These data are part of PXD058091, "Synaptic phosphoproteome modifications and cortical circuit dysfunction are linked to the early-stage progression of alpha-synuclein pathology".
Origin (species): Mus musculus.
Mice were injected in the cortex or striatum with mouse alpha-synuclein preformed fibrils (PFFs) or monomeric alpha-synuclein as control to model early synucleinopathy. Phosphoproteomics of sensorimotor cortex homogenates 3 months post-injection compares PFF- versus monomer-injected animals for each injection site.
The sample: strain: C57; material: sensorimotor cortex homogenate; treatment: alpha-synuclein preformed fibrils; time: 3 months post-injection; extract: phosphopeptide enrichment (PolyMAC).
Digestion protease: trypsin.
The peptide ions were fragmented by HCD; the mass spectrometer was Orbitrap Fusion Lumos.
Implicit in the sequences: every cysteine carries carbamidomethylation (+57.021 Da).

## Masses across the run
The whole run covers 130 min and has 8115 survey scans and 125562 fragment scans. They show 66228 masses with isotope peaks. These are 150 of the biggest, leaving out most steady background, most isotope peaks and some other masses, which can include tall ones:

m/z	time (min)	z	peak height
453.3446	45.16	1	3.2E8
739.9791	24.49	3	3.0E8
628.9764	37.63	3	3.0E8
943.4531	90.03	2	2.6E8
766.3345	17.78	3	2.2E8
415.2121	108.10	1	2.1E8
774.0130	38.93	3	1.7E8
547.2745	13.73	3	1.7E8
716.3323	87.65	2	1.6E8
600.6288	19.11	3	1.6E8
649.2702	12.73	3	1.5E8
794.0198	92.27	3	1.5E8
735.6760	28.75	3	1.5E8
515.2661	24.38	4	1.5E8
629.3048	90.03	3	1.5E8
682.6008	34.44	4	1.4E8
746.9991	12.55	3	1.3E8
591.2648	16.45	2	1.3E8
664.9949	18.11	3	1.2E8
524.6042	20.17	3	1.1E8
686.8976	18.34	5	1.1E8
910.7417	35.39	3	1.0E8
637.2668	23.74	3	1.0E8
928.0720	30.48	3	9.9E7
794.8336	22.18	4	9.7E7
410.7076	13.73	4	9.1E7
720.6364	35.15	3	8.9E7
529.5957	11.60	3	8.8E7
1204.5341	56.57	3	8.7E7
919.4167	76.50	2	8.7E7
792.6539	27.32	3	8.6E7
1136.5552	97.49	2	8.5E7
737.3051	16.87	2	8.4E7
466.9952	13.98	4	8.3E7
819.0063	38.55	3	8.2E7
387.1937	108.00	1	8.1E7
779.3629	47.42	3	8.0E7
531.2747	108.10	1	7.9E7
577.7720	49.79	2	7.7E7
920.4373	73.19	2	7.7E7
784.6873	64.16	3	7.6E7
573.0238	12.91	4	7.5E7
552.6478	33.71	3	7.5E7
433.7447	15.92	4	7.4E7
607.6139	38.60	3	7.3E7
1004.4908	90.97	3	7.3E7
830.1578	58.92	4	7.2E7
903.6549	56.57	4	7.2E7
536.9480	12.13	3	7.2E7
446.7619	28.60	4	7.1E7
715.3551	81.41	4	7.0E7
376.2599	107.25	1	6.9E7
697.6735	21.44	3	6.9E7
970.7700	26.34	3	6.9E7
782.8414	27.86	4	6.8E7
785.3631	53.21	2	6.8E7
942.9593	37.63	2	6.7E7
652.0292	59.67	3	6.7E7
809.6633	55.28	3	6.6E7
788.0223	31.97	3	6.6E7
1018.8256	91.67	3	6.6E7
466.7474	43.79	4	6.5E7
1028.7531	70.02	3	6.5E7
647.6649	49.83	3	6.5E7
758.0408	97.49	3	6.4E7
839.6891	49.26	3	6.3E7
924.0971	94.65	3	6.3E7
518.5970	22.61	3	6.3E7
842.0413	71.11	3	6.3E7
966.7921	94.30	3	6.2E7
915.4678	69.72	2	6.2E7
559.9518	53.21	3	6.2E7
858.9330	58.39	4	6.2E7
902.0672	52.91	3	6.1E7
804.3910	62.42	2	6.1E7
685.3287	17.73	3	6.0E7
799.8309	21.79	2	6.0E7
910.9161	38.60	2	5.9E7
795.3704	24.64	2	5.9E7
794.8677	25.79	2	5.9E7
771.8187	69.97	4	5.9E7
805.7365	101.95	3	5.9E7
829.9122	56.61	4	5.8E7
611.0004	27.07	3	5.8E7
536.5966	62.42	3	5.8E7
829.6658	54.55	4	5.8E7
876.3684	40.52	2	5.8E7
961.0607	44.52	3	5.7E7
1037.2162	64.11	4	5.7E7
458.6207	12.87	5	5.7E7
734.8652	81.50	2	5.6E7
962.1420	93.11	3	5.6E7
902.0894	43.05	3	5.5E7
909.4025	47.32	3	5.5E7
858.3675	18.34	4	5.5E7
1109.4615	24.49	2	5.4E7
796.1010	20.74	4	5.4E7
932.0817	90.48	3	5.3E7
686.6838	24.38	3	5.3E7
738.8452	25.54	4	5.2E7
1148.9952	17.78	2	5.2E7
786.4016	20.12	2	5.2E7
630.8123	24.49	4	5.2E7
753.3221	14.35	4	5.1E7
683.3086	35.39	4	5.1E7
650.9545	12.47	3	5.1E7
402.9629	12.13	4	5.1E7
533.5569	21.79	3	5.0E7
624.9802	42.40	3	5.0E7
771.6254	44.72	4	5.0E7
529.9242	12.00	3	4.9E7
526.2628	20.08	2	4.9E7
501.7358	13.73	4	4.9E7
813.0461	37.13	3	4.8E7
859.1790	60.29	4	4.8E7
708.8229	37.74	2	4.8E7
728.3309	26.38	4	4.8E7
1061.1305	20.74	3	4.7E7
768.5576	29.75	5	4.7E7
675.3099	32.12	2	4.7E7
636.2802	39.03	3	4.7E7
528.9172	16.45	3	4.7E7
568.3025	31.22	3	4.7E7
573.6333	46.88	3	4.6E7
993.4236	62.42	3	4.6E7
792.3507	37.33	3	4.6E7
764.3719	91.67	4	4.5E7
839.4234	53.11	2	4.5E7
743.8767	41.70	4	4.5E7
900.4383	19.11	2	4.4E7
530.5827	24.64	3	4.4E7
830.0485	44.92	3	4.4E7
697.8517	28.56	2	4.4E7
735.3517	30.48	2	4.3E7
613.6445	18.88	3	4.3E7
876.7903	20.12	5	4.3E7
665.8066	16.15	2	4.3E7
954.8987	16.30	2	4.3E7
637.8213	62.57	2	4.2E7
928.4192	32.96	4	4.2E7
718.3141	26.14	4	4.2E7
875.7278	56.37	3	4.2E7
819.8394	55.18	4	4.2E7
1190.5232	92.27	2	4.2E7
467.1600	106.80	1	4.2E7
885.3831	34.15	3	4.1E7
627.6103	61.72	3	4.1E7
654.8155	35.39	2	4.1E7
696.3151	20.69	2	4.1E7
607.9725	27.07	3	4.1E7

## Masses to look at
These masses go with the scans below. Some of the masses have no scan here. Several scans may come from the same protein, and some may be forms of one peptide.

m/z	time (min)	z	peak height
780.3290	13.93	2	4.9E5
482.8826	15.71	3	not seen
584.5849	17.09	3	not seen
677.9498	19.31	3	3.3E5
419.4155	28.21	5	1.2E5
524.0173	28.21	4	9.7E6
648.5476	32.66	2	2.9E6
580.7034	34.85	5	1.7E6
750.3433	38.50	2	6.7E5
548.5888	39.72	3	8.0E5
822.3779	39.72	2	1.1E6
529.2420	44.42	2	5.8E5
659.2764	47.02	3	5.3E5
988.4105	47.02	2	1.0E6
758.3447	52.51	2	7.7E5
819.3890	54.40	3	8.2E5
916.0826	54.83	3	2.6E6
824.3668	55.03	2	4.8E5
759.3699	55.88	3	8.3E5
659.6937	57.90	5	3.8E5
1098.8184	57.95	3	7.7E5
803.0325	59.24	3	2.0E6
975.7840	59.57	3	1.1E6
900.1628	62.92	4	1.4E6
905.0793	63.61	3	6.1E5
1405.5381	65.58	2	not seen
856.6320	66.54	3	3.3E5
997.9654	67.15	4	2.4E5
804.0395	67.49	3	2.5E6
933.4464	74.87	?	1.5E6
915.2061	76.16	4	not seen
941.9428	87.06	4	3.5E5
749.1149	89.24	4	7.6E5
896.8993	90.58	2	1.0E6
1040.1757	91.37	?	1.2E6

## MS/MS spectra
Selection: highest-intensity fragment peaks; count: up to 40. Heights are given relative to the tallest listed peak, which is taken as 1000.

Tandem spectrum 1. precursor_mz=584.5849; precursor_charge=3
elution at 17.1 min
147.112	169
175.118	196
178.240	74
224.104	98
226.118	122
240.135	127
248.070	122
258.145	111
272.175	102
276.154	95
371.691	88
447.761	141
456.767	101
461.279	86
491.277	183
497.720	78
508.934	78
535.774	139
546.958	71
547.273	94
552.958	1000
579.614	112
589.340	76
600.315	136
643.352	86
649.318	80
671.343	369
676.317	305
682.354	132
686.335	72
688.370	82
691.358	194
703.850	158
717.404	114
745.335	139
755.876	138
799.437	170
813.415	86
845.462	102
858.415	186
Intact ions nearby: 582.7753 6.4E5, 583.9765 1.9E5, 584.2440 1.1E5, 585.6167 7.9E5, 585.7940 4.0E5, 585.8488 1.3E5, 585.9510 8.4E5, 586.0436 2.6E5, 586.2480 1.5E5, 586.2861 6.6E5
Marked peaks: y1 (175.118); y4 (461.279); y5 (589.340); y6 (717.404); y7 (845.462); b2 (248.070); y9-NH3²⁺ (535.774); y12-H3PO4²⁺ (703.850)
Hits: {"SCSS(ph)YELQQQGTKR": "45%", "SCS(ph)SYELQQQGTKR": "45%", "anything else": "10%"}
These differ only in where the modification sits.
Source protein: Muscarinic acetylcholine receptor M3 (Chrm3, Q9ERZ3)

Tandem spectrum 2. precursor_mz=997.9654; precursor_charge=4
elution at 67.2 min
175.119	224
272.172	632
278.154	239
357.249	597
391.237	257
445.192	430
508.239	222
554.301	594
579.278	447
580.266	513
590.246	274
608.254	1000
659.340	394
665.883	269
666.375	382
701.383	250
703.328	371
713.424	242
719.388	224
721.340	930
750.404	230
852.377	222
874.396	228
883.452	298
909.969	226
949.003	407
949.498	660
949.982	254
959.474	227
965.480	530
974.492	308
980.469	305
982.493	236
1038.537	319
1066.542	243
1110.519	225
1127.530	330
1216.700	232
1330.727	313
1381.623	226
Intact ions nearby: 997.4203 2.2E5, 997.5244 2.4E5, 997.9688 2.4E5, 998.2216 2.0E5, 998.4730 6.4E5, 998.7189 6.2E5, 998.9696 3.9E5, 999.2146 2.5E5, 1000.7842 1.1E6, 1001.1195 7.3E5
Marked peaks: y3 (357.249); y6 (713.424); y12 (1330.727); y12²⁺ (665.883)
Hits: {"T(ph)PSELHNDNFSLSTIAEGSHPNDDPSAPHKIQDPLK": "50%", "anything else": "50%"}
Source protein: Isoform 2 of Chondroitin sulfate proteoglycan 5 (Cspg5, Q71M36-2), if the peptide is right

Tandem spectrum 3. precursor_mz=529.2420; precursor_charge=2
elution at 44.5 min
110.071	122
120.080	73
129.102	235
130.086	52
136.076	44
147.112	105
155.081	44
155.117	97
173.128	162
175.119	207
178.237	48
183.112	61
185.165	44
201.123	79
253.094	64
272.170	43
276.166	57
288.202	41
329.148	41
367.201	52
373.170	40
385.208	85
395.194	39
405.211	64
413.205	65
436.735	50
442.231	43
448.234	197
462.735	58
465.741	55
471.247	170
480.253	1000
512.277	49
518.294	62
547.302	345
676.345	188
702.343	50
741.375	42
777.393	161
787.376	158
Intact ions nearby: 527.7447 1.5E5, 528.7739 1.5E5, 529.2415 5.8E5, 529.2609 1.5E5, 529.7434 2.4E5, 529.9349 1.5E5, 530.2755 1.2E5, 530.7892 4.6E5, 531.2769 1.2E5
Marked peaks: y1 (175.119); y2 (288.202); y3 (448.234); y4 (547.302); y5 (676.345); y6 (777.393); y7-H2O²⁺ (436.735); b2-H3PO4 (183.112); b4-H3PO4 (413.205); b5-H3PO4 (512.277); a2 (253.094); parent-H3PO4²⁺ (480.253)
Hits: {"S(ph)LTEVCLR": "98%"}
Source protein: Proline-rich transmembrane protein 3 (Prrt3, Q6PE13)

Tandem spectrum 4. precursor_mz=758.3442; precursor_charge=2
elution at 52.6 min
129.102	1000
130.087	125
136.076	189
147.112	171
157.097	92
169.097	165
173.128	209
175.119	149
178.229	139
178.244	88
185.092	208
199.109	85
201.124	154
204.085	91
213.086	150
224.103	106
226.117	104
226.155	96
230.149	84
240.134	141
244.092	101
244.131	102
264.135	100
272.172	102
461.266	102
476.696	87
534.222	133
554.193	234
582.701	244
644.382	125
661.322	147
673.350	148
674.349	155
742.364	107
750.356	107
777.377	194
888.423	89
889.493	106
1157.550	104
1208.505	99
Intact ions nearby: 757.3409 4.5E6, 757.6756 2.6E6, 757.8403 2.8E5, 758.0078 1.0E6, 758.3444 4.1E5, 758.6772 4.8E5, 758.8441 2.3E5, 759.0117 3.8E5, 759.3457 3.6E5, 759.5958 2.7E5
Marked peaks: no ion series assigned
Hits: no peptide assigned

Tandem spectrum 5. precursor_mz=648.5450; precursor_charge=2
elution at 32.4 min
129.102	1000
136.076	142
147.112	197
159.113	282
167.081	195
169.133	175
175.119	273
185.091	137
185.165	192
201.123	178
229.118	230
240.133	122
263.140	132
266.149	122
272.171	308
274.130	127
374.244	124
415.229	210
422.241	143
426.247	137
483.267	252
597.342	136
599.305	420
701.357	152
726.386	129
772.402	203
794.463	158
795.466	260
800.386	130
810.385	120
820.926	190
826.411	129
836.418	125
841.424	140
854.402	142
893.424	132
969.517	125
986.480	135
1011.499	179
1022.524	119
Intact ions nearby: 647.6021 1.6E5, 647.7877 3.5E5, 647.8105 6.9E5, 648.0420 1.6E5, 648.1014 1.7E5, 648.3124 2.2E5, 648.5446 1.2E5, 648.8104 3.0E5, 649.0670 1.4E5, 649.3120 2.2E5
Marked peaks: no ion series assigned
Hits: no reliable match

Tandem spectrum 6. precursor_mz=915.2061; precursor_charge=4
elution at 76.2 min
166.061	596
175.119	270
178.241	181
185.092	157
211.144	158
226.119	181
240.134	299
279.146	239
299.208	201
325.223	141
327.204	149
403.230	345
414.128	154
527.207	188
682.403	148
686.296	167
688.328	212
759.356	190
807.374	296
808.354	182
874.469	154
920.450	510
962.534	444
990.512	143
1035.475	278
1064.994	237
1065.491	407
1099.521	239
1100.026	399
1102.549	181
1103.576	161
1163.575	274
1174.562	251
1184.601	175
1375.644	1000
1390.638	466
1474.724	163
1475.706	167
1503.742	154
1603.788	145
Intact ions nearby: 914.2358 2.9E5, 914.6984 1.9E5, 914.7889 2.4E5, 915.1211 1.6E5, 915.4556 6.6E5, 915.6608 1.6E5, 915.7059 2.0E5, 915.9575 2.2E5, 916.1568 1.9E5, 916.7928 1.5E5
Marked peaks: y1 (175.119); y3 (403.230); y7 (807.374); y8 (920.450); y9 (1035.475); y10 (1163.575); y12 (1375.644); y12²⁺ (688.328); y13 (1474.724); b2 (211.144); y20-H3PO4²⁺ (1099.521); b11-H2O (1103.576); y20-H3PO4²⁺ 13C (1100.026)
Hits: {"LPGHSTILNSTKLPS(ph)SDNLQVPDKDLGTMDVER": "35%", "LPGHSTILNSTKLPSS(ph)DNLQVPDKDLGTMDVER": "30%", "LPGHS(ph)TILNSTKLPSSDNLQVPDKDLGTMDVER": "10%", "LPGHST(ph)ILNSTKLPSSDNLQVPDKDLGTMDVER": "5%", "anything else": "20%"}
These differ only in where the modification sits.
Source protein: Muscarinic acetylcholine receptor M3 (Chrm3, Q9ERZ3), if the peptide is right

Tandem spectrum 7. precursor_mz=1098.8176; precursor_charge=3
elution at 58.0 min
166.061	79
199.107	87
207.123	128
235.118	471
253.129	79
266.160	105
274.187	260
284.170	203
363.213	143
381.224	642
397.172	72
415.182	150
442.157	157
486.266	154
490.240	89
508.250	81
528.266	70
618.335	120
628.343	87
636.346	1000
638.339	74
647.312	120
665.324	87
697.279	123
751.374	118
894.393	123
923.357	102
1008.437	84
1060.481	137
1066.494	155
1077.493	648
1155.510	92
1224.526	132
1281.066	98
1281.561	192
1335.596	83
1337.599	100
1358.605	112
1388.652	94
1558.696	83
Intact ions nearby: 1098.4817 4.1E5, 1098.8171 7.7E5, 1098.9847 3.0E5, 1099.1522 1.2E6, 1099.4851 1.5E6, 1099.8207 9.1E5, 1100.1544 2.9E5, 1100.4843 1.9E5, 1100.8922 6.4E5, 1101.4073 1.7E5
Marked peaks: y2 (284.170); y3 (381.224); y6 (636.346); y7 (751.374); y10 (1077.493); y13 (1358.605); y15 (1558.696); b2 (199.107); b4 (415.182); b5 (528.266); b6 (665.324); b8 (894.393); b9 (1008.437); b10 (1155.510); y2-H2O (266.160); y3-H2O (363.213); y6-H2O (618.335); b4-H2O (397.172); b6-H2O (647.312); b11-H3PO4 (1224.526); b12-H3PO4 (1337.599); b24-H3PO4²⁺ (1281.066); int(HP-CO) (207.123); int(HP) (235.118); int(PNDD) (442.157); int(PSAPH) (490.240); b24-H3PO4²⁺ 13C (1281.561)
Hits: {"TPSELHNDNFS(ph)LSTIAEGSHPNDDPSAPHK": "60%", "TPSELHNDNFSLS(ph)TIAEGSHPNDDPSAPHK": "25%", "TPSELHNDNFSLST(ph)IAEGSHPNDDPSAPHK": "10%"}
These differ only in where the modification sits.
Source protein: Isoform 2 of Chondroitin sulfate proteoglycan 5 (Cspg5, Q71M36-2)

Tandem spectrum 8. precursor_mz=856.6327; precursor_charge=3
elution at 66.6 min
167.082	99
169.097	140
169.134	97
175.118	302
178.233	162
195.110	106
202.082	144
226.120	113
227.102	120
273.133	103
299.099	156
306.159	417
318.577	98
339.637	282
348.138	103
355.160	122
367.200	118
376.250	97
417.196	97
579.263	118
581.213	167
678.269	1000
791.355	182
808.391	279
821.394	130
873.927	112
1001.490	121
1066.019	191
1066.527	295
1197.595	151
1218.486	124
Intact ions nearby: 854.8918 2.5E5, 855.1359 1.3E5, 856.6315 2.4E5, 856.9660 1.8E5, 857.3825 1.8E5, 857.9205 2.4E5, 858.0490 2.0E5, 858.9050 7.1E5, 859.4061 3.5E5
Marked peaks: y1 (175.118); y2 (306.159); y4 (581.213); y5 (678.269); y5²⁺ (339.637); y6 (791.355); b2 (202.082); y11-H3PO4 (1218.486)
Hits: {"SNS(ph)SYLGSDEMGS(ph)GDELPCDMR isolated at M+1": "25%", "SNSS(ph)YLGSDEMGS(ph)GDELPCDMR isolated at M+1": "25%", "SNSSYLGS(ph)DEMGS(ph)GDELPCDMR isolated at M+1": "20%", "SNSSY(ph)LGSDEMGS(ph)GDELPCDMR isolated at M+1": "10%", "anything else": "20%"}
These differ only in where the modification sits.
Source protein: Phosphatidylinositol 3,4,5-trisphosphate-dependent Rac exchanger 1 protein (Prex1, Q69ZK0), if the peptide is right

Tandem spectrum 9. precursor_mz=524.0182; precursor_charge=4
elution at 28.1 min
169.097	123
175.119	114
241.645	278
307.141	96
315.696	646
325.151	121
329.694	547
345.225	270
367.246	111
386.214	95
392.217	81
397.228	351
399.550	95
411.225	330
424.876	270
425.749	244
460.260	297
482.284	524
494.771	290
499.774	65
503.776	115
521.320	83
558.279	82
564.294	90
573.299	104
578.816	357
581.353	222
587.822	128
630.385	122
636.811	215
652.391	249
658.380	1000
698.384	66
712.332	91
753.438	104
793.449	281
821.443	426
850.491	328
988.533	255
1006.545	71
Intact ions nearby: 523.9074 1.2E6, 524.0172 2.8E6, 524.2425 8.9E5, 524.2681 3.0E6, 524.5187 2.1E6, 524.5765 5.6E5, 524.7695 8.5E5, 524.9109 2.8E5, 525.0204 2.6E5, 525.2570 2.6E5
Marked peaks: y1 (175.119); y3 (345.225); y4 (482.284); y4²⁺ (241.645); y5 (581.353); y6 (652.391); y7 (753.438); y8 (850.491); y8²⁺ (425.749); y12²⁺ (636.811); y12³⁺ (424.876); b3 (367.246); b5 (521.320); b6 (658.380); b6²⁺ (329.694); b7 (821.443); b7²⁺ (411.225); y9-H3PO4²⁺ (460.260); y10-H3PO4 (1006.545); y10-H3PO4²⁺ (503.776); y12-H3PO4²⁺ (587.822); b11-H3PO4²⁺ (573.299); b13-H2O²⁺ (712.332); a6 (630.385); a7 (793.449); int(PA) (169.097)
Hits: {"PIRPGHYPASS(ph)PTAVHAVR": "95%"}
Source protein: Kinesin heavy chain isoform 5C (Kif5c, P28738)

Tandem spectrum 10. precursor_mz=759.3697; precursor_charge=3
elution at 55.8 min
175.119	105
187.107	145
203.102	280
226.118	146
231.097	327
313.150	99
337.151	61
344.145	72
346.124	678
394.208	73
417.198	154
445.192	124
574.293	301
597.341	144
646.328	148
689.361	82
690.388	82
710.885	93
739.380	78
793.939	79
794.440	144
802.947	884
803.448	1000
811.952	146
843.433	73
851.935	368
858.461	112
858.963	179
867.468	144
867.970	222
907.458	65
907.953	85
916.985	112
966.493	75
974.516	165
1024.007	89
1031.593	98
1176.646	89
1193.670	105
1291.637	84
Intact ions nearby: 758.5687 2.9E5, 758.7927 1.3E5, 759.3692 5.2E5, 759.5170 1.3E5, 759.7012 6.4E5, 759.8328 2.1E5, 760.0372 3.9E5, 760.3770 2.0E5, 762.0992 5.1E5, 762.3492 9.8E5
Marked peaks: y1 (175.119); y5 (574.293); y11²⁺ (646.328); y13²⁺ (739.380); y15²⁺ (851.935); b2 (231.097); b3 (346.124); b4 (445.192); y11-H3PO4 (1193.670); y11-H3PO4²⁺ (597.341); y13-H3PO4²⁺ (690.388); y15-H3PO4²⁺ (802.947); y16-H3PO4²⁺ (867.468); y16-H2O²⁺ (907.458); y18-H3PO4²⁺ (974.516); a2 (203.102); a4 (417.198); int(SV) (187.107); int(PQ) (226.118); int(PQS) (313.150); int(EDV) (344.145); y15-H3PO4²⁺ 13C (803.448); y16-H3PO4²⁺ 13C (867.970); y16-H2O²⁺ 13C (907.953)
Hits: {"TEDVEPQSVPLLARS(ph)PSTNR": "90%"}
Source protein: Receptor-type tyrosine-protein phosphatase alpha (Ptpra, P18052)

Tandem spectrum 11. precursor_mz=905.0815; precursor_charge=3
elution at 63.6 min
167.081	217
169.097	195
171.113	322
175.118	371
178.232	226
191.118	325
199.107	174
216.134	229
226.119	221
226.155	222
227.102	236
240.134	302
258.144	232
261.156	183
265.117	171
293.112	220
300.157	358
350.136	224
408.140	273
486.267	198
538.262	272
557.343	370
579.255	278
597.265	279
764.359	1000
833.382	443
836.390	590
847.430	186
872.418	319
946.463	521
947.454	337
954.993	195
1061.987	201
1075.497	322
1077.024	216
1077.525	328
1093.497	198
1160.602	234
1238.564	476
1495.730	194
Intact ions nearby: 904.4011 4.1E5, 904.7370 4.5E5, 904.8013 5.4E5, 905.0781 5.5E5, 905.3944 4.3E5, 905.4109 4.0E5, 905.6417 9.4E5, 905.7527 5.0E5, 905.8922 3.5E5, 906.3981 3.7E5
Marked peaks: y1 (175.118); y4 (538.262); y6 (764.359); b2 (171.113); b3 (300.157); y7-H3PO4 (833.382); y8-H3PO4 (946.463); y9-H3PO4 (1075.497); y10-H3PO4 (1238.564); y16-H3PO4²⁺ (954.993); y18-H3PO4²⁺ (1077.024); parent-H3PO4³⁺ (872.418); int(PE-CO) (199.107); int(SK) (216.134); int(PE) (227.102); int(EK-H2O) (240.134); int(EK) (258.144); int(EY-CO) (265.117); int(EY) (293.112); int(GEY) (350.136); int(YED) (408.140); y18-H3PO4²⁺ 13C (1077.525)
Hits: {"LGEYEDVSKVEKYEIS(ph)PEAYER": "99%"}
Source protein: Tubulin-folding cofactor B (Tbcb, Q9D1E6)

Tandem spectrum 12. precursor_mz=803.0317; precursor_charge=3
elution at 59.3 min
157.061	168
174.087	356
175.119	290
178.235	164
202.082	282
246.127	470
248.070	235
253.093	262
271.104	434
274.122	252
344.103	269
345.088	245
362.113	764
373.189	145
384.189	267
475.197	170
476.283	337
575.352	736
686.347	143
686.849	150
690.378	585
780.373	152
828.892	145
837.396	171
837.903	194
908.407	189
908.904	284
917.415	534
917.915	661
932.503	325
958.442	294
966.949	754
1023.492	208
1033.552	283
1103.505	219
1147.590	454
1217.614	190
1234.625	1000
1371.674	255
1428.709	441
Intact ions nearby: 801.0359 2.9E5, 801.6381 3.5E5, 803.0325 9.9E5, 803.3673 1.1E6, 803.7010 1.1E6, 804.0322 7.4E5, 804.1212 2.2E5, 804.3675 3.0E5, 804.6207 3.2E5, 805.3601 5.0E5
Marked peaks: y1 (175.119); y4 (476.283); y5 (575.352); y6 (690.378); y8 (932.503); y9 (1033.552); y10 (1147.590); y11 (1234.625); y12 (1371.674); y12²⁺ (686.347); y13 (1428.709); y14²⁺ (780.373); y15²⁺ (837.396); y16²⁺ (917.415); y17²⁺ (966.949); y18²⁺ (1023.492); y19²⁺ (1103.505); b2 (202.082); b3 (362.113); b4 (475.197); y15-NH3²⁺ (828.892); y16-H2O²⁺ (908.407); y16-NH3²⁺ (908.904); y17-NH3²⁺ (958.442); b3-H2O (344.103); b3-NH3 (345.088); a2 (174.087); int(CI-CO) (246.127); int(SC) (248.070); int(CI) (274.122); int(CIV) (373.189); y12²⁺ 13C (686.849); y15²⁺ 13C (837.903); y16²⁺ 13C (917.915)
Hits: {"NSCIVCNMGHSNTEIDVTSLR": "99%"}
Source protein: S-adenosylhomocysteine hydrolase-like protein 1 (Ahcyl1, Q80SW1)

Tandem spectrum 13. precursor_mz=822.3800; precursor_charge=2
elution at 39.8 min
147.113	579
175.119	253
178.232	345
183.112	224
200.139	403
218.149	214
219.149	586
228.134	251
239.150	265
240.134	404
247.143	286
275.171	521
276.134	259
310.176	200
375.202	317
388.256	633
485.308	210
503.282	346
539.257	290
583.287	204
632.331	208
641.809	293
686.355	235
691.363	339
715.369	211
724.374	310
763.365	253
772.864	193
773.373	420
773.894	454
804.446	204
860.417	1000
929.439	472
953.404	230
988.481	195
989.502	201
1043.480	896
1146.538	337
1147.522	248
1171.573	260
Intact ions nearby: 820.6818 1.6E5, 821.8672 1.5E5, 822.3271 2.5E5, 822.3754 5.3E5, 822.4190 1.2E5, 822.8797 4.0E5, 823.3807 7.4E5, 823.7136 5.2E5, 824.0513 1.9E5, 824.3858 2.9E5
Marked peaks: y1 (147.113); y2 (218.149); y3 (275.171); y4 (388.256); y5 (503.282); y7 (763.365); y8 (860.417); b2 (247.143); b3 (375.202); y2-H2O (200.139); y9-H3PO4 (929.439); y11-H3PO4 (1171.573); b6-H3PO4 (686.355); a2 (219.149); int(FQ) (276.134)
Hits: {"VFQKNS(ph)PMEDLGAK": "99%"}
Source protein: TBC1 domain family member 9B (Tbc1d9b, Q5SVR0)

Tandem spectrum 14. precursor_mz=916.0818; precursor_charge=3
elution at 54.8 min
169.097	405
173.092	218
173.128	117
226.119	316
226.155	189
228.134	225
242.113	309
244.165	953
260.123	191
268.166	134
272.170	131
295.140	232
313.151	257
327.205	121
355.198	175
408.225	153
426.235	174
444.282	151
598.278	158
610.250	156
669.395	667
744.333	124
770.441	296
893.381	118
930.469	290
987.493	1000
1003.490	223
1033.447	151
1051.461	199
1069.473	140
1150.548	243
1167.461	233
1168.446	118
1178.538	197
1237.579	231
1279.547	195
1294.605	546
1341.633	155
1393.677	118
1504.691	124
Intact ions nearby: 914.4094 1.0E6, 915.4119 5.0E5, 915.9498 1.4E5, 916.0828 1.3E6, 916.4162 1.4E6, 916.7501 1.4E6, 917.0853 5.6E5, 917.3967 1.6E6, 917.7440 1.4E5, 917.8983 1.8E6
Marked peaks: y2 (244.165); y4 (444.282); y6 (669.395); y7 (770.441); y8 (930.469); y9 (987.493); y10 (1150.548); y11 (1237.579); y12 (1294.605); y13 (1393.677); b2 (173.092); b3 (260.123); y2-H2O (226.155); b3-H2O (242.113); b4-H2O (355.198); b12-H2O (1167.461); int(PA) (169.097); int(PQ) (226.119); int(AVG) (228.134); int(PAV) (268.166); int(PQS-H2O) (295.140); int(PQS) (313.151); int(PQSL) (426.235)
Hits: {"TASISSS(ph)PSEGTPAVGSYGCTPQSLPK": "50%", "TASISSSPSEGT(ph)PAVGSYGCTPQSLPK": "10%", "TASISS(ph)SPSEGTPAVGSYGCTPQSLPK": "10%", "TASISSSPS(ph)EGTPAVGSYGCTPQSLPK": "10%", "anything else": "20%"}
These differ only in where the modification sits.
Source protein: La-related protein 1 (Larp1, Q6ZQ58)

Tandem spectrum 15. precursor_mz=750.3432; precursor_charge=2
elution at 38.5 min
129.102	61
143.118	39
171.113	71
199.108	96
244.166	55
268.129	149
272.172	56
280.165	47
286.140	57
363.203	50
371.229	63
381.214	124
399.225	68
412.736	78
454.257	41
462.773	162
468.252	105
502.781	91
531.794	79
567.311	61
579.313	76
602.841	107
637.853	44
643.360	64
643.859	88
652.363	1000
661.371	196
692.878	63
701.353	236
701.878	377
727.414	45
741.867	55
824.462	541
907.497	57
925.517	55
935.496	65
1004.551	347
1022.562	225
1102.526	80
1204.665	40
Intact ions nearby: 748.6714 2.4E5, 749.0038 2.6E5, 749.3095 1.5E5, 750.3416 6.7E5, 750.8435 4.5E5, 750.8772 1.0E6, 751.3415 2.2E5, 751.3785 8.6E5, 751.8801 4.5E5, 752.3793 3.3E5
Marked peaks: y2 (272.172); y9²⁺ (462.773); b2 (171.113); y9-NH3 (907.497); y9-NH3²⁺ (454.257); a2 (143.118); parent-H3PO4²⁺ (701.353)
Hits: {"GLAS(ph)S(ph)PTGGALRPR": "60%", "anything else": "40%"}
Source protein: Proline-rich transmembrane protein 3 (Prrt3, Q6PE13), if the peptide is right

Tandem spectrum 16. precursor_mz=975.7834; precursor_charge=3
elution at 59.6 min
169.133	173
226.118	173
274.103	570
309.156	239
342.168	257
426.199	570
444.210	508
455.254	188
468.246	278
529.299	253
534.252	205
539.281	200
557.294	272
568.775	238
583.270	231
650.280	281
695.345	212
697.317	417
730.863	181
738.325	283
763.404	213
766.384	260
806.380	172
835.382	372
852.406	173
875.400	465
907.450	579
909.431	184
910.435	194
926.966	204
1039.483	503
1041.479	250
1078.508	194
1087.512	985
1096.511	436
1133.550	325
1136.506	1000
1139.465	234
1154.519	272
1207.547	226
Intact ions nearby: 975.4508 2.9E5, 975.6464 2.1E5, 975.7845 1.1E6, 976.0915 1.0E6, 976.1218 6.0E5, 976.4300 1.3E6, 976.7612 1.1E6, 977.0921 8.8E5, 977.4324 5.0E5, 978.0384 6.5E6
Marked peaks: y4 (468.246); y5 (583.270); y26³⁺ (875.400); b7 (763.404); b8 (910.435); b9 (1039.483); b10²⁺ (568.775); b13²⁺ (695.345); b14²⁺ (730.863); b15²⁺ (766.384); y8-H3PO4 (852.406); y9-H3PO4 (909.431); y12-H3PO4 (1154.519); b19-H2O²⁺ (907.450); int(PQHVM(ox)E) (738.325)
Hits: {"TSLPQHVM(ox)EPPVGAAAAGTSGSS(ph)LDSFSK": "45%", "TSLPQHVM(ox)EPPVGAAAAGTSGS(ph)SLDSFSK": "40%", "anything else": "15%"}
These differ only in where the modification sits.
Source protein: Proline-rich transmembrane protein 3 (Prrt3, Q6PE13)

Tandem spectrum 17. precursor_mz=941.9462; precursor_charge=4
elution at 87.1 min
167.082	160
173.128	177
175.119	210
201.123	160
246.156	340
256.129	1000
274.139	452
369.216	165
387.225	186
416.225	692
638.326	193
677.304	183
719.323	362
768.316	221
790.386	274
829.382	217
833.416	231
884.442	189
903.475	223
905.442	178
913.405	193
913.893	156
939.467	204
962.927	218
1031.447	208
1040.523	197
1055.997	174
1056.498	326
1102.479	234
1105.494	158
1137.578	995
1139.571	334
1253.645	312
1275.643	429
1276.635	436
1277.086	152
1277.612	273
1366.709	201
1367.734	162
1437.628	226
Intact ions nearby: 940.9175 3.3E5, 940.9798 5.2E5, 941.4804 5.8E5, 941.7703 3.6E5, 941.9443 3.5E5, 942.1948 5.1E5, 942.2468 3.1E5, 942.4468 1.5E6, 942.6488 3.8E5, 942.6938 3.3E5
Marked peaks: y1 (175.119); y4 (416.225); y15²⁺ (768.316); b3 (274.139); b4 (387.225); y9-H3PO4 (829.382); y11-H3PO4 (1031.447); y12-H3PO4 (1102.479); y15-H3PO4 (1437.628); y15-H3PO4²⁺ (719.323); y19-H3PO4²⁺ (913.405); y20-H3PO4²⁺ (962.927); y22-H3PO4²⁺ (1055.997); b3-H2O (256.129); b4-H2O (369.216); y22-H3PO4²⁺ 13C (1056.498)
Hits: {"SSVLPSALTTSAPSSAVSVVSSVDPTHASDTGGES(ph)PGSR": "80%", "SSVLPSALTTSAPSSAVSVVSSVDPTHASDT(ph)GGESPGSR": "10%"}
These differ only in where the modification sits.
Source protein: Lipopolysaccharide-responsive and beige-like anchor protein (Lrba, Q9ESE1)

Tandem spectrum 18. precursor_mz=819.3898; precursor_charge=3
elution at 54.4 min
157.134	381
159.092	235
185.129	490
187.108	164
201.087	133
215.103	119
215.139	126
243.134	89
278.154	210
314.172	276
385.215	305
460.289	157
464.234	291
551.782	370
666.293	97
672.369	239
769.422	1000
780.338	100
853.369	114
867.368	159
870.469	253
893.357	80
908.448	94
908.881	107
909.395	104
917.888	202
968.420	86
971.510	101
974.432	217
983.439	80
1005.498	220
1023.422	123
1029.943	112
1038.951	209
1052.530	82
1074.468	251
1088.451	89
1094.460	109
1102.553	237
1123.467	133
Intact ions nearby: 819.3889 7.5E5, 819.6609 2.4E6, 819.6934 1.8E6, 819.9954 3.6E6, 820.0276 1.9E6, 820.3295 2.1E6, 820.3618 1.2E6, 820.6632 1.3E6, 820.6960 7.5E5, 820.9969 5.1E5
Marked peaks: y7 (908.448); y8 (1005.498); y9 (1102.553); y9²⁺ (551.782)
Hits: {"GPESPQKTPPS(ph)PAPPSFEEQLR": "25%", "GPES(ph)PQKTPPSPAPPSFEEQLR": "20%", "GPESPQKT(ph)PPSPAPPSFEEQLR": "15%", "anything else": "40%"}
These differ only in where the modification sits.
Source protein: Ankyrin repeat domain-containing protein 13D (Ankrd13d, Q6PD24), if the peptide is right

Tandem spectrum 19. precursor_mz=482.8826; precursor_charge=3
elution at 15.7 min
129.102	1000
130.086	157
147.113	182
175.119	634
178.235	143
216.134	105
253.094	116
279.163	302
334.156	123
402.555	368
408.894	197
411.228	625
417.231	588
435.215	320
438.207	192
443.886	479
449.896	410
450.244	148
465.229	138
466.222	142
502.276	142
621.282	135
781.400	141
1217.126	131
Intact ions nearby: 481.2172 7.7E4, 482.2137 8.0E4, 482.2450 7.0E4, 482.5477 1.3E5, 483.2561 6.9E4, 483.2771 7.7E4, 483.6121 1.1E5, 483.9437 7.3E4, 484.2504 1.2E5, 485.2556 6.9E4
Marked peaks: no ion series assigned
Hits: no reliable match

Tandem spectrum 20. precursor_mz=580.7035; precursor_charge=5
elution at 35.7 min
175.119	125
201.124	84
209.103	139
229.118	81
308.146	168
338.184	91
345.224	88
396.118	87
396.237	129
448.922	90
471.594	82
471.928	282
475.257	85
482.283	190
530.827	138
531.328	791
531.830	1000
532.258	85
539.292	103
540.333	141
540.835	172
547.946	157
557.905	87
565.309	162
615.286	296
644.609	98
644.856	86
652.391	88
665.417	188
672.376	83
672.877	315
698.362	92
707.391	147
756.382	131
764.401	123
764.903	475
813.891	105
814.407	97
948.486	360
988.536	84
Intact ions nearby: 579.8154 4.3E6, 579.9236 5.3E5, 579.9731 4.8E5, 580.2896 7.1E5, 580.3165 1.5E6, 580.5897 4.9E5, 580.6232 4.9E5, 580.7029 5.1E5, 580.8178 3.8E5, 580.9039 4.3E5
Marked peaks: y1 (175.119); y3 (345.224); y4 (482.283); y6 (652.391); b2 (209.103); y11-H2O²⁺ (539.292)
Hits: {"AHSAQIAKPIRPGHY(ph)PASSPTAVHAVR": "35%", "AHSAQIAKPIRPGHYPASS(ph)PTAVHAVR": "10%", "AHS(ph)AQIAKPIRPGHYPASSPTAVHAVR": "5%", "anything else": "50%"}
These differ only in where the modification sits.
Source protein: Kinesin heavy chain isoform 5C (Kif5c, P28738), if the peptide is right

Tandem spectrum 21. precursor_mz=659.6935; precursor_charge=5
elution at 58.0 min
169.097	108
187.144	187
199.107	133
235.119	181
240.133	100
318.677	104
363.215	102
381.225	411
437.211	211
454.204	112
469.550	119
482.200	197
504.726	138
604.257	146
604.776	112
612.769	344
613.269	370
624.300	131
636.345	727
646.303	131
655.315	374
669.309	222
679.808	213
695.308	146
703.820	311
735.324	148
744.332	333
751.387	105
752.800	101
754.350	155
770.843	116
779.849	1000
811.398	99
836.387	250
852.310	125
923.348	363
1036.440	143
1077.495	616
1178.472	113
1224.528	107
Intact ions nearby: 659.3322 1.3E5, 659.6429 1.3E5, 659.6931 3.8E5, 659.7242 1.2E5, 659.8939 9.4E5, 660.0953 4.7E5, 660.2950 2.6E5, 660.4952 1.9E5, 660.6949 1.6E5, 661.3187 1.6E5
Marked peaks: y3 (381.225); y6 (636.345); y6²⁺ (318.677); y10 (1077.495); y13²⁺ (679.808); y14²⁺ (744.332); y15²⁺ (779.849); y16²⁺ (836.387); b2 (199.107); b9²⁺ (504.726); y3-H2O (363.215); y14-H2O²⁺ (735.324); y15-H2O²⁺ (770.843); b11-H3PO4 (1224.528); b11-H3PO4²⁺ (612.769); b12-H3PO4²⁺ (669.309); b13-H2O²⁺ (752.800); int(AP) (169.097); int(HP) (235.119); b11-H3PO4²⁺ 13C (613.269)
Hits: {"TPSELHNDNFS(ph)LSTIAEGSHPNDDPSAPHK": "45%", "TPS(ph)ELHNDNFSLSTIAEGSHPNDDPSAPHK": "30%", "T(ph)PSELHNDNFSLSTIAEGSHPNDDPSAPHK": "10%", "anything else": "15%"}
These differ only in where the modification sits.
Source protein: Isoform 2 of Chondroitin sulfate proteoglycan 5 (Cspg5, Q71M36-2)

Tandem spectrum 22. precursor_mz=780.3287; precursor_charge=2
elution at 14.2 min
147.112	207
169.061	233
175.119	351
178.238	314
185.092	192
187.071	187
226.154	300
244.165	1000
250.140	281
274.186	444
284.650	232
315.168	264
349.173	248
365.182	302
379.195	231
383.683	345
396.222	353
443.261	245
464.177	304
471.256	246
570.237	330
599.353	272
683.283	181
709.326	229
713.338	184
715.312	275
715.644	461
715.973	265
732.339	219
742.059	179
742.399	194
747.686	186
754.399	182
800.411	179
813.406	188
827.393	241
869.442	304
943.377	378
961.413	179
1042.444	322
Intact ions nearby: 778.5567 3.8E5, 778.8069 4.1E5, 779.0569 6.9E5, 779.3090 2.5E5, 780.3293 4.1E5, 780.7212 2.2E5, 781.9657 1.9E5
Marked peaks: y1 (147.112); y2 (244.165); y8 (943.377); y9 (1042.444); b2 (187.071); b9 (961.413); y2-H2O (226.154); b2-H2O (169.061); int(TVN) (315.168)
Hits: {"EGETTVNTETSS(ph)PK": "70%", "EGETTVNTETS(ph)SPK": "15%", "EGETTVNTET(ph)SSPK": "5%", "anything else": "10%"}
These differ only in where the modification sits.
Source protein: Serine/threonine-protein kinase WNK3 (Wnk3, Q80XP9)

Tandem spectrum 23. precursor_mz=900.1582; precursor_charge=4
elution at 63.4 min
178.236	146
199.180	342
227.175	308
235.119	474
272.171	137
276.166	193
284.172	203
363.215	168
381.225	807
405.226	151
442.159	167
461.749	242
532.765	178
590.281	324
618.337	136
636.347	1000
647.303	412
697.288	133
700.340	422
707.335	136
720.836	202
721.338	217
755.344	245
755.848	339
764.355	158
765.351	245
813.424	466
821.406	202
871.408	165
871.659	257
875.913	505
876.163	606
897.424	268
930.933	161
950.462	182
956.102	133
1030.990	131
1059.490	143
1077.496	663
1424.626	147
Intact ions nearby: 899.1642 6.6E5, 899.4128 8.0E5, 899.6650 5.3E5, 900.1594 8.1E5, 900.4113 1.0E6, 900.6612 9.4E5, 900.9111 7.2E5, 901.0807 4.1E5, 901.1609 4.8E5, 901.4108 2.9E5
Marked peaks: y2 (284.172); y3 (381.225); y6 (636.347); y10 (1077.496); b3 (405.226); y3-H2O (363.215); y6-H2O (618.337); y10-H2O (1059.490); b6-H3PO4 (700.340); b7-H3PO4 (813.424); b9-H3PO4²⁺ (532.765); b10-H3PO4²⁺ (590.281); b11-H3PO4²⁺ (647.303); b12-H3PO4²⁺ (720.836); b13-H3PO4²⁺ (764.355); int(HP) (235.119); int(PNDD) (442.159); b12-H3PO4²⁺ 13C (721.338)
Hits: {"FRTPS(ph)ELHNDNFSLSTIAEGSHPNDDPSAPHK": "80%", "FRT(ph)PSELHNDNFSLSTIAEGSHPNDDPSAPHK": "10%"}
These differ only in where the modification sits.
Source protein: Isoform 2 of Chondroitin sulfate proteoglycan 5 (Cspg5, Q71M36-2)

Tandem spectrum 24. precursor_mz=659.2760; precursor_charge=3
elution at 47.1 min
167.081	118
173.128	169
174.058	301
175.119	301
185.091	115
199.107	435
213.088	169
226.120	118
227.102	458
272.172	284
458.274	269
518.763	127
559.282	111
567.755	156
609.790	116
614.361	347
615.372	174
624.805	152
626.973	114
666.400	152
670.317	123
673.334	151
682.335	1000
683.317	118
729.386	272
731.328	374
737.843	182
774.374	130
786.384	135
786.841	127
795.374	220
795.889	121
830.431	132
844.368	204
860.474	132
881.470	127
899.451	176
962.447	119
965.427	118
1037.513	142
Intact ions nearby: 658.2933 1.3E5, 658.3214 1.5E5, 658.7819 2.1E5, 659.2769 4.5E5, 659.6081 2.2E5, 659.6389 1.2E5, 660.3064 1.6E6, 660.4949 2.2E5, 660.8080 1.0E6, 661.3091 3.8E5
Marked peaks: y1 (175.119); y2 (272.172); y4 (458.274); y6 (614.361); y7 (729.386); y8 (830.431); y10²⁺ (567.755); y13²⁺ (731.328); y15²⁺ (844.368); b1 (174.058); y9-H3PO4 (899.451); y10-H3PO4²⁺ (518.763); y13-H3PO4²⁺ (682.335); y14-H2O²⁺ (786.841); y15-H3PO4²⁺ (795.374); int(DP-CO) (185.091); int(PT) (199.107); int(DP) (213.088); int(PE) (227.102)
Hits: {"(ac)-MDPEPTEHS(ph)TDGVSVPR": "95%"}
Source protein: Isoform 2 of Amino acid transporter heavy chain SLC3A2 (Slc3a2, P10852-2)

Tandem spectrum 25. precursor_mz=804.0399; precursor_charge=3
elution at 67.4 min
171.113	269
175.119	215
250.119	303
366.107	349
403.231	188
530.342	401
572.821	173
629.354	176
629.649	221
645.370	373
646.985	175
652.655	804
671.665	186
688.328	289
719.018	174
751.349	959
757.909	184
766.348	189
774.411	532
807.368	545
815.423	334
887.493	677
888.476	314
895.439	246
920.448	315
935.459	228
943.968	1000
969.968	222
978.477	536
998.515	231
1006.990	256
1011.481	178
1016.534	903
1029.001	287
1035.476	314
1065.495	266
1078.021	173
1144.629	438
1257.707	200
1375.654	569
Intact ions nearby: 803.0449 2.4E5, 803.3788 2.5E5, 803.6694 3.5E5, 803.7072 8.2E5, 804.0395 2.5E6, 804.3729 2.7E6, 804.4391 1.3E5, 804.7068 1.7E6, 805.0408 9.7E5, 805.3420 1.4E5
Marked peaks: y1 (175.119); y3 (403.231); y7 (807.368); y8 (920.448); y9 (1035.476); y12 (1375.654); y12²⁺ (688.328)
Hits: {"LPS(ph)SDNLQVPDKDLGTMDVER isolated at M+1": "50%", "LPSS(ph)DNLQVPDKDLGTMDVER isolated at M+1": "40%"}
These differ only in where the modification sits.
Source protein: Muscarinic acetylcholine receptor M3 (Chrm3, Q9ERZ3)

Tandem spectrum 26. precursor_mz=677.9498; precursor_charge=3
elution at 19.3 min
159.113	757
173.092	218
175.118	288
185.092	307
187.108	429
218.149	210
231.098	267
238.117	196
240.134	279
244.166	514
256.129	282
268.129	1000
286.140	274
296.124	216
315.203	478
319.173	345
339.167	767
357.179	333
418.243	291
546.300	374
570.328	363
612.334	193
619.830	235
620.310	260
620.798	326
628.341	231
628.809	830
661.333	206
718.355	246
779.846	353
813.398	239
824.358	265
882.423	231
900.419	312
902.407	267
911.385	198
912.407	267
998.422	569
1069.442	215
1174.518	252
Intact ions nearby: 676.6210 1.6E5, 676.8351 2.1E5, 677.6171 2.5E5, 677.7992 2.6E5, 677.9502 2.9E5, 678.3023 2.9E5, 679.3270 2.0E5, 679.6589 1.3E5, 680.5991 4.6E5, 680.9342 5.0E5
Marked peaks: y1 (175.118); y3 (319.173); y4 (418.243); y6 (546.300); y7 (661.333); y8 (718.355); b2 (187.108); y10-H3PO4 (902.407); y13-H3PO4 (1174.518); y17-H3PO4²⁺ (779.846); b3-H2O (256.129); b4-H2O (357.179); a2 (159.113); int(STP-H2O) (268.129); int(STP) (286.140)
Hits: {"SVSTPSEAGSQDS(ph)GDGAVGSR isolated at M+1": "90%", "SVSTPSEAGS(ph)QDSGDGAVGSR isolated at M+1": "5%"}
These differ only in where the modification sits.
Source protein: Cytoplasmic dynein 1 intermediate chain 2 (Dync1i2, O88487)

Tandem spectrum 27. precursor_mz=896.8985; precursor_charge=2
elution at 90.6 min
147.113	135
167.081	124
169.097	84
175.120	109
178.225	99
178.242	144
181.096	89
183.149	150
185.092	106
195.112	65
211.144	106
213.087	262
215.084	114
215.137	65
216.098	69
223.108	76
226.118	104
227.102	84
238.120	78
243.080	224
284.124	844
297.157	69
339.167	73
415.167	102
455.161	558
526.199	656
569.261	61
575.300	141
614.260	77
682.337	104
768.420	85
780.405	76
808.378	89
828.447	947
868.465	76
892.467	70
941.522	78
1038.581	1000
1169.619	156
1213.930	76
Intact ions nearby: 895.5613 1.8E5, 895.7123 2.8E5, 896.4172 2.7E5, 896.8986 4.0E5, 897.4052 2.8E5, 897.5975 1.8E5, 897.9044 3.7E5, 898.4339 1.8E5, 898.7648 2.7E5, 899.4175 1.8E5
Marked peaks: y1 (147.113); y5 (575.300); y8 (828.447); y9 (941.522); y10 (1038.581); y11 (1169.619); b2-H3PO4 (243.080); b4-H3PO4 (455.161); b5-H3PO4 (526.199); int(PL-CO) (183.149); int(PD-CO) (185.092); int(PL) (211.144); int(PD) (213.087); int(PDA) (284.124)
Hits: {"(ac)-S(ph)MPDAMPLPGVGEELK": "99%"}
Source protein: S-adenosylhomocysteine hydrolase-like protein 1 (Ahcyl1, Q80SW1)

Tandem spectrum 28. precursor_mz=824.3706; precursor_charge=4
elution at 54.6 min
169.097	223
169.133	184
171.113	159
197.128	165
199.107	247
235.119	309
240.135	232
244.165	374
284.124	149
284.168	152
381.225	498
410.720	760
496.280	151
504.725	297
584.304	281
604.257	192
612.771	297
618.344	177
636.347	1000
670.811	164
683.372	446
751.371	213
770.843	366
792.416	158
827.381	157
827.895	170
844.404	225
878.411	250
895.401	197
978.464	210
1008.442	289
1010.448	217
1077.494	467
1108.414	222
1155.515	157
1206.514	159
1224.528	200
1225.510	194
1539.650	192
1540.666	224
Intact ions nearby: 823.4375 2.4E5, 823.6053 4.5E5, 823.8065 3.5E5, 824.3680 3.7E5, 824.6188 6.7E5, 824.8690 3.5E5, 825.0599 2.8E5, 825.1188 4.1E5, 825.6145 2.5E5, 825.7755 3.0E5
Marked peaks: y2 (284.168); y3 (381.225); y6 (636.347); y7 (751.371); y10 (1077.494); b2 (199.107); b9 (1008.442); b9²⁺ (504.725); b10 (1155.515); y6-H2O (618.344); y13-H3PO4²⁺ (670.811); y15-H3PO4 (1540.666); y15-H3PO4²⁺ (770.843); y16-H3PO4²⁺ (827.381); y28-H2O²⁺ (1539.650); b11-H2O (1224.528); b11-NH3 (1225.510); b11-H2O²⁺ (612.771); b22-NH3²⁺ (1206.514); a2 (171.113); int(AP) (169.097); int(HP) (235.119)
Hits: {"TPSELHNDNFSLSTIAEGS(ph)HPNDDPSAPHK": "90%"}
Source protein: Isoform 2 of Chondroitin sulfate proteoglycan 5 (Cspg5, Q71M36-2)

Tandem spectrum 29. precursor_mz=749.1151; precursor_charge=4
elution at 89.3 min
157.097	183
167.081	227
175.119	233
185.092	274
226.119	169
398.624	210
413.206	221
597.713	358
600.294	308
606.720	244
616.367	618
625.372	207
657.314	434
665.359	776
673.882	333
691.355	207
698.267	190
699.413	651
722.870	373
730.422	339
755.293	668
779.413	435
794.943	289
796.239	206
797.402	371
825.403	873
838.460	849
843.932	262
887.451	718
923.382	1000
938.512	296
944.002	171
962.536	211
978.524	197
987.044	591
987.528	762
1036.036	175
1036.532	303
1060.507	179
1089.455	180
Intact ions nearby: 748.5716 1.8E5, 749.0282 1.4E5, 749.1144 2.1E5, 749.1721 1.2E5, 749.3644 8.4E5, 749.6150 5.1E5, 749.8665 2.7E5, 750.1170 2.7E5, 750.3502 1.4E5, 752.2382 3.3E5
Marked peaks: y1 (175.119); y6 (699.413); y9 (1060.507); y11²⁺ (665.359); y12²⁺ (722.870); y13²⁺ (779.413); y14²⁺ (843.932); y15²⁺ (887.451); y16²⁺ (944.002); y18²⁺ (1036.036); b6 (698.267); b7 (755.293); b9 (923.382); y9-H3PO4 (962.536); y11-H3PO4²⁺ (616.367); y12-H3PO4²⁺ (673.882); y13-H3PO4²⁺ (730.422); y14-H3PO4²⁺ (794.943); y15-H3PO4²⁺ (838.460); y17-H3PO4²⁺ (938.512); y18-H3PO4²⁺ (987.044); b6-H3PO4 (600.294); b7-H3PO4 (657.314); b9-H3PO4 (825.403); b9-H3PO4²⁺ (413.206); b11-H2O (1089.455); int(VG) (157.097); int(PS-H2O) (167.081); int(PS) (185.092); int(GPA) (226.119); y18²⁺ 13C (1036.532)
Hits: {"MSRGS(ph)VGPAPSLSELDLRPPS(ph)PINLSR": "50%", "MS(ph)RGSVGPAPSLSELDLRPPS(ph)PINLSR": "50%"}
These differ only in where the modification sits.
Source protein: Proline-rich transmembrane protein 3 (Prrt3, Q6PE13)

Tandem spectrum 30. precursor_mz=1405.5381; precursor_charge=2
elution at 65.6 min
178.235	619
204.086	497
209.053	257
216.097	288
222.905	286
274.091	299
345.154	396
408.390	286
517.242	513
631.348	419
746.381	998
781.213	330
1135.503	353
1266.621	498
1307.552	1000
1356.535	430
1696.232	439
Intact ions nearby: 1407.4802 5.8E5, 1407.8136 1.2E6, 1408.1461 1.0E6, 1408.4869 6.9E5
Marked peaks: y5 (631.348); y6 (746.381); b2 (216.097); b3-H2O (345.154); b5-H2O (517.242)
Hits: {"NTFTAWSEEDS(ph)DY(ph)EIDDRDVNK isolated at M+1": "25%", "NTFTAWS(ph)EEDS(ph)DYEIDDRDVNK isolated at M+1": "15%", "NTFT(ph)AWSEEDS(ph)DYEIDDRDVNK isolated at M+1": "10%", "anything else": "50%"}
These differ only in where the modification sits.
Source protein: La-related protein 1 (Larp1, Q6ZQ58), if the peptide is right

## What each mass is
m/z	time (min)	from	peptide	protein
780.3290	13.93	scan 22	EGETTVNTETSS(ph)PK (site uncertain)	Wnk3
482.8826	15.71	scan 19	unknown	-
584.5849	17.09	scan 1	SCSS(ph)YELQQQGTKR (site uncertain)	Chrm3
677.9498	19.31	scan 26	SVSTPSEAGSQDS(ph)GDGAVGSR isolated at M+1 (site uncertain)	Dync1i2
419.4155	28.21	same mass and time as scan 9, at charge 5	PIRPGHYPASS(ph)PTAVHAVR	Kif5c
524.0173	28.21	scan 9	PIRPGHYPASS(ph)PTAVHAVR	Kif5c
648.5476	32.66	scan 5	unknown	-
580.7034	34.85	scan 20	AHSAQIAKPIRPGHY(ph)PASSPTAVHAVR (only a guess)	Kif5c, if the peptide is right
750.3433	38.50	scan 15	GLAS(ph)S(ph)PTGGALRPR (uncertain)	Prrt3, if the peptide is right
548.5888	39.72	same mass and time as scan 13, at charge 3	VFQKNS(ph)PMEDLGAK	Tbc1d9b
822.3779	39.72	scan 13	VFQKNS(ph)PMEDLGAK	Tbc1d9b
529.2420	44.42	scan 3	S(ph)LTEVCLR	Prrt3
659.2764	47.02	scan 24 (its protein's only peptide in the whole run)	(ac)-MDPEPTEHS(ph)TDGVSVPR	Slc3a2 (rests on one peptide)
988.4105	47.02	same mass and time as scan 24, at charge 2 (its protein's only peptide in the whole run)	(ac)-MDPEPTEHS(ph)TDGVSVPR	Slc3a2 (rests on one peptide)
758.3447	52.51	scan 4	unknown	-
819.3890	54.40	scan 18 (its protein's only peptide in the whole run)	GPESPQKTPPS(ph)PAPPSFEEQLR (only a guess)	Ankrd13d, if the peptide is right (rests on one peptide)
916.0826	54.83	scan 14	TASISSS(ph)PSEGTPAVGSYGCTPQSLPK (site uncertain)	Larp1
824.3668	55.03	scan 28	TPSELHNDNFSLSTIAEGS(ph)HPNDDPSAPHK	Cspg5
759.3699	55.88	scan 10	TEDVEPQSVPLLARS(ph)PSTNR	Ptpra
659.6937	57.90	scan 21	TPSELHNDNFS(ph)LSTIAEGSHPNDDPSAPHK (site uncertain)	Cspg5
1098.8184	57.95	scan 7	TPSELHNDNFS(ph)LSTIAEGSHPNDDPSAPHK (site uncertain)	Cspg5
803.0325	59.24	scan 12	NSCIVCNMGHSNTEIDVTSLR	Ahcyl1
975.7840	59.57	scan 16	TSLPQHVM(ox)EPPVGAAAAGTSGSS(ph)LDSFSK (site uncertain)	Prrt3
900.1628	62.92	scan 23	FRTPS(ph)ELHNDNFSLSTIAEGSHPNDDPSAPHK (site uncertain)	Cspg5
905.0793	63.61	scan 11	LGEYEDVSKVEKYEIS(ph)PEAYER	Tbcb
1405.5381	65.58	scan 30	NTFTAWSEEDS(ph)DY(ph)EIDDRDVNK isolated at M+1 (only a guess)	Larp1, if the peptide is right
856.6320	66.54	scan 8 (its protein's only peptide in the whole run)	SNS(ph)SYLGSDEMGS(ph)GDELPCDMR isolated at M+1 (only a guess)	Prex1, if the peptide is right (rests on one peptide)
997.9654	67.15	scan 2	T(ph)PSELHNDNFSLSTIAEGSHPNDDPSAPHKIQDPLK (only a guess)	Cspg5, if the peptide is right
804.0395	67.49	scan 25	LPS(ph)SDNLQVPDKDLGTMDVER isolated at M+1 (site uncertain)	Chrm3
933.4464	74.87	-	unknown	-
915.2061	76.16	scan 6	LPGHSTILNSTKLPS(ph)SDNLQVPDKDLGTMDVER (only a guess)	Chrm3, if the peptide is right
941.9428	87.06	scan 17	SSVLPSALTTSAPSSAVSVVSSVDPTHASDTGGES(ph)PGSR (site uncertain)	Lrba
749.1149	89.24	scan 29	MSRGS(ph)VGPAPSLSELDLRPPS(ph)PINLSR (site uncertain)	Prrt3
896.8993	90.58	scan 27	(ac)-S(ph)MPDAMPLPGVGEELK	Ahcyl1
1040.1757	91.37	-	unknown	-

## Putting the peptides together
- Scans 1 and 25: 2 peptides of Muscarinic acetylcholine receptor M3 (Chrm3, Q9ERZ3). These scans cover residues 288-301 and 382-402 of its 589 residues. Scan 6 may belong here too.
- Scans 3, 16 and 29: 3 peptides of Proline-rich transmembrane protein 3 (Prrt3, Q6PE13). These scans cover residues 779-805 and 865-901 of its 971 residues. Scan 15 may belong here too.
- Scans 7, 21, 23 and 28: 2 peptides of Isoform 2 of Chondroitin sulfate proteoglycan 5 (Cspg5, Q71M36-2). These scans cover residues 463-494 of its 539 residues. Scan 2 may belong here too.
- Scans 12 and 27: 2 peptides of S-adenosylhomocysteine hydrolase-like protein 1 (Ahcyl1, Q80SW1). These scans cover residues 2-17 and 390-410 of its 530 residues.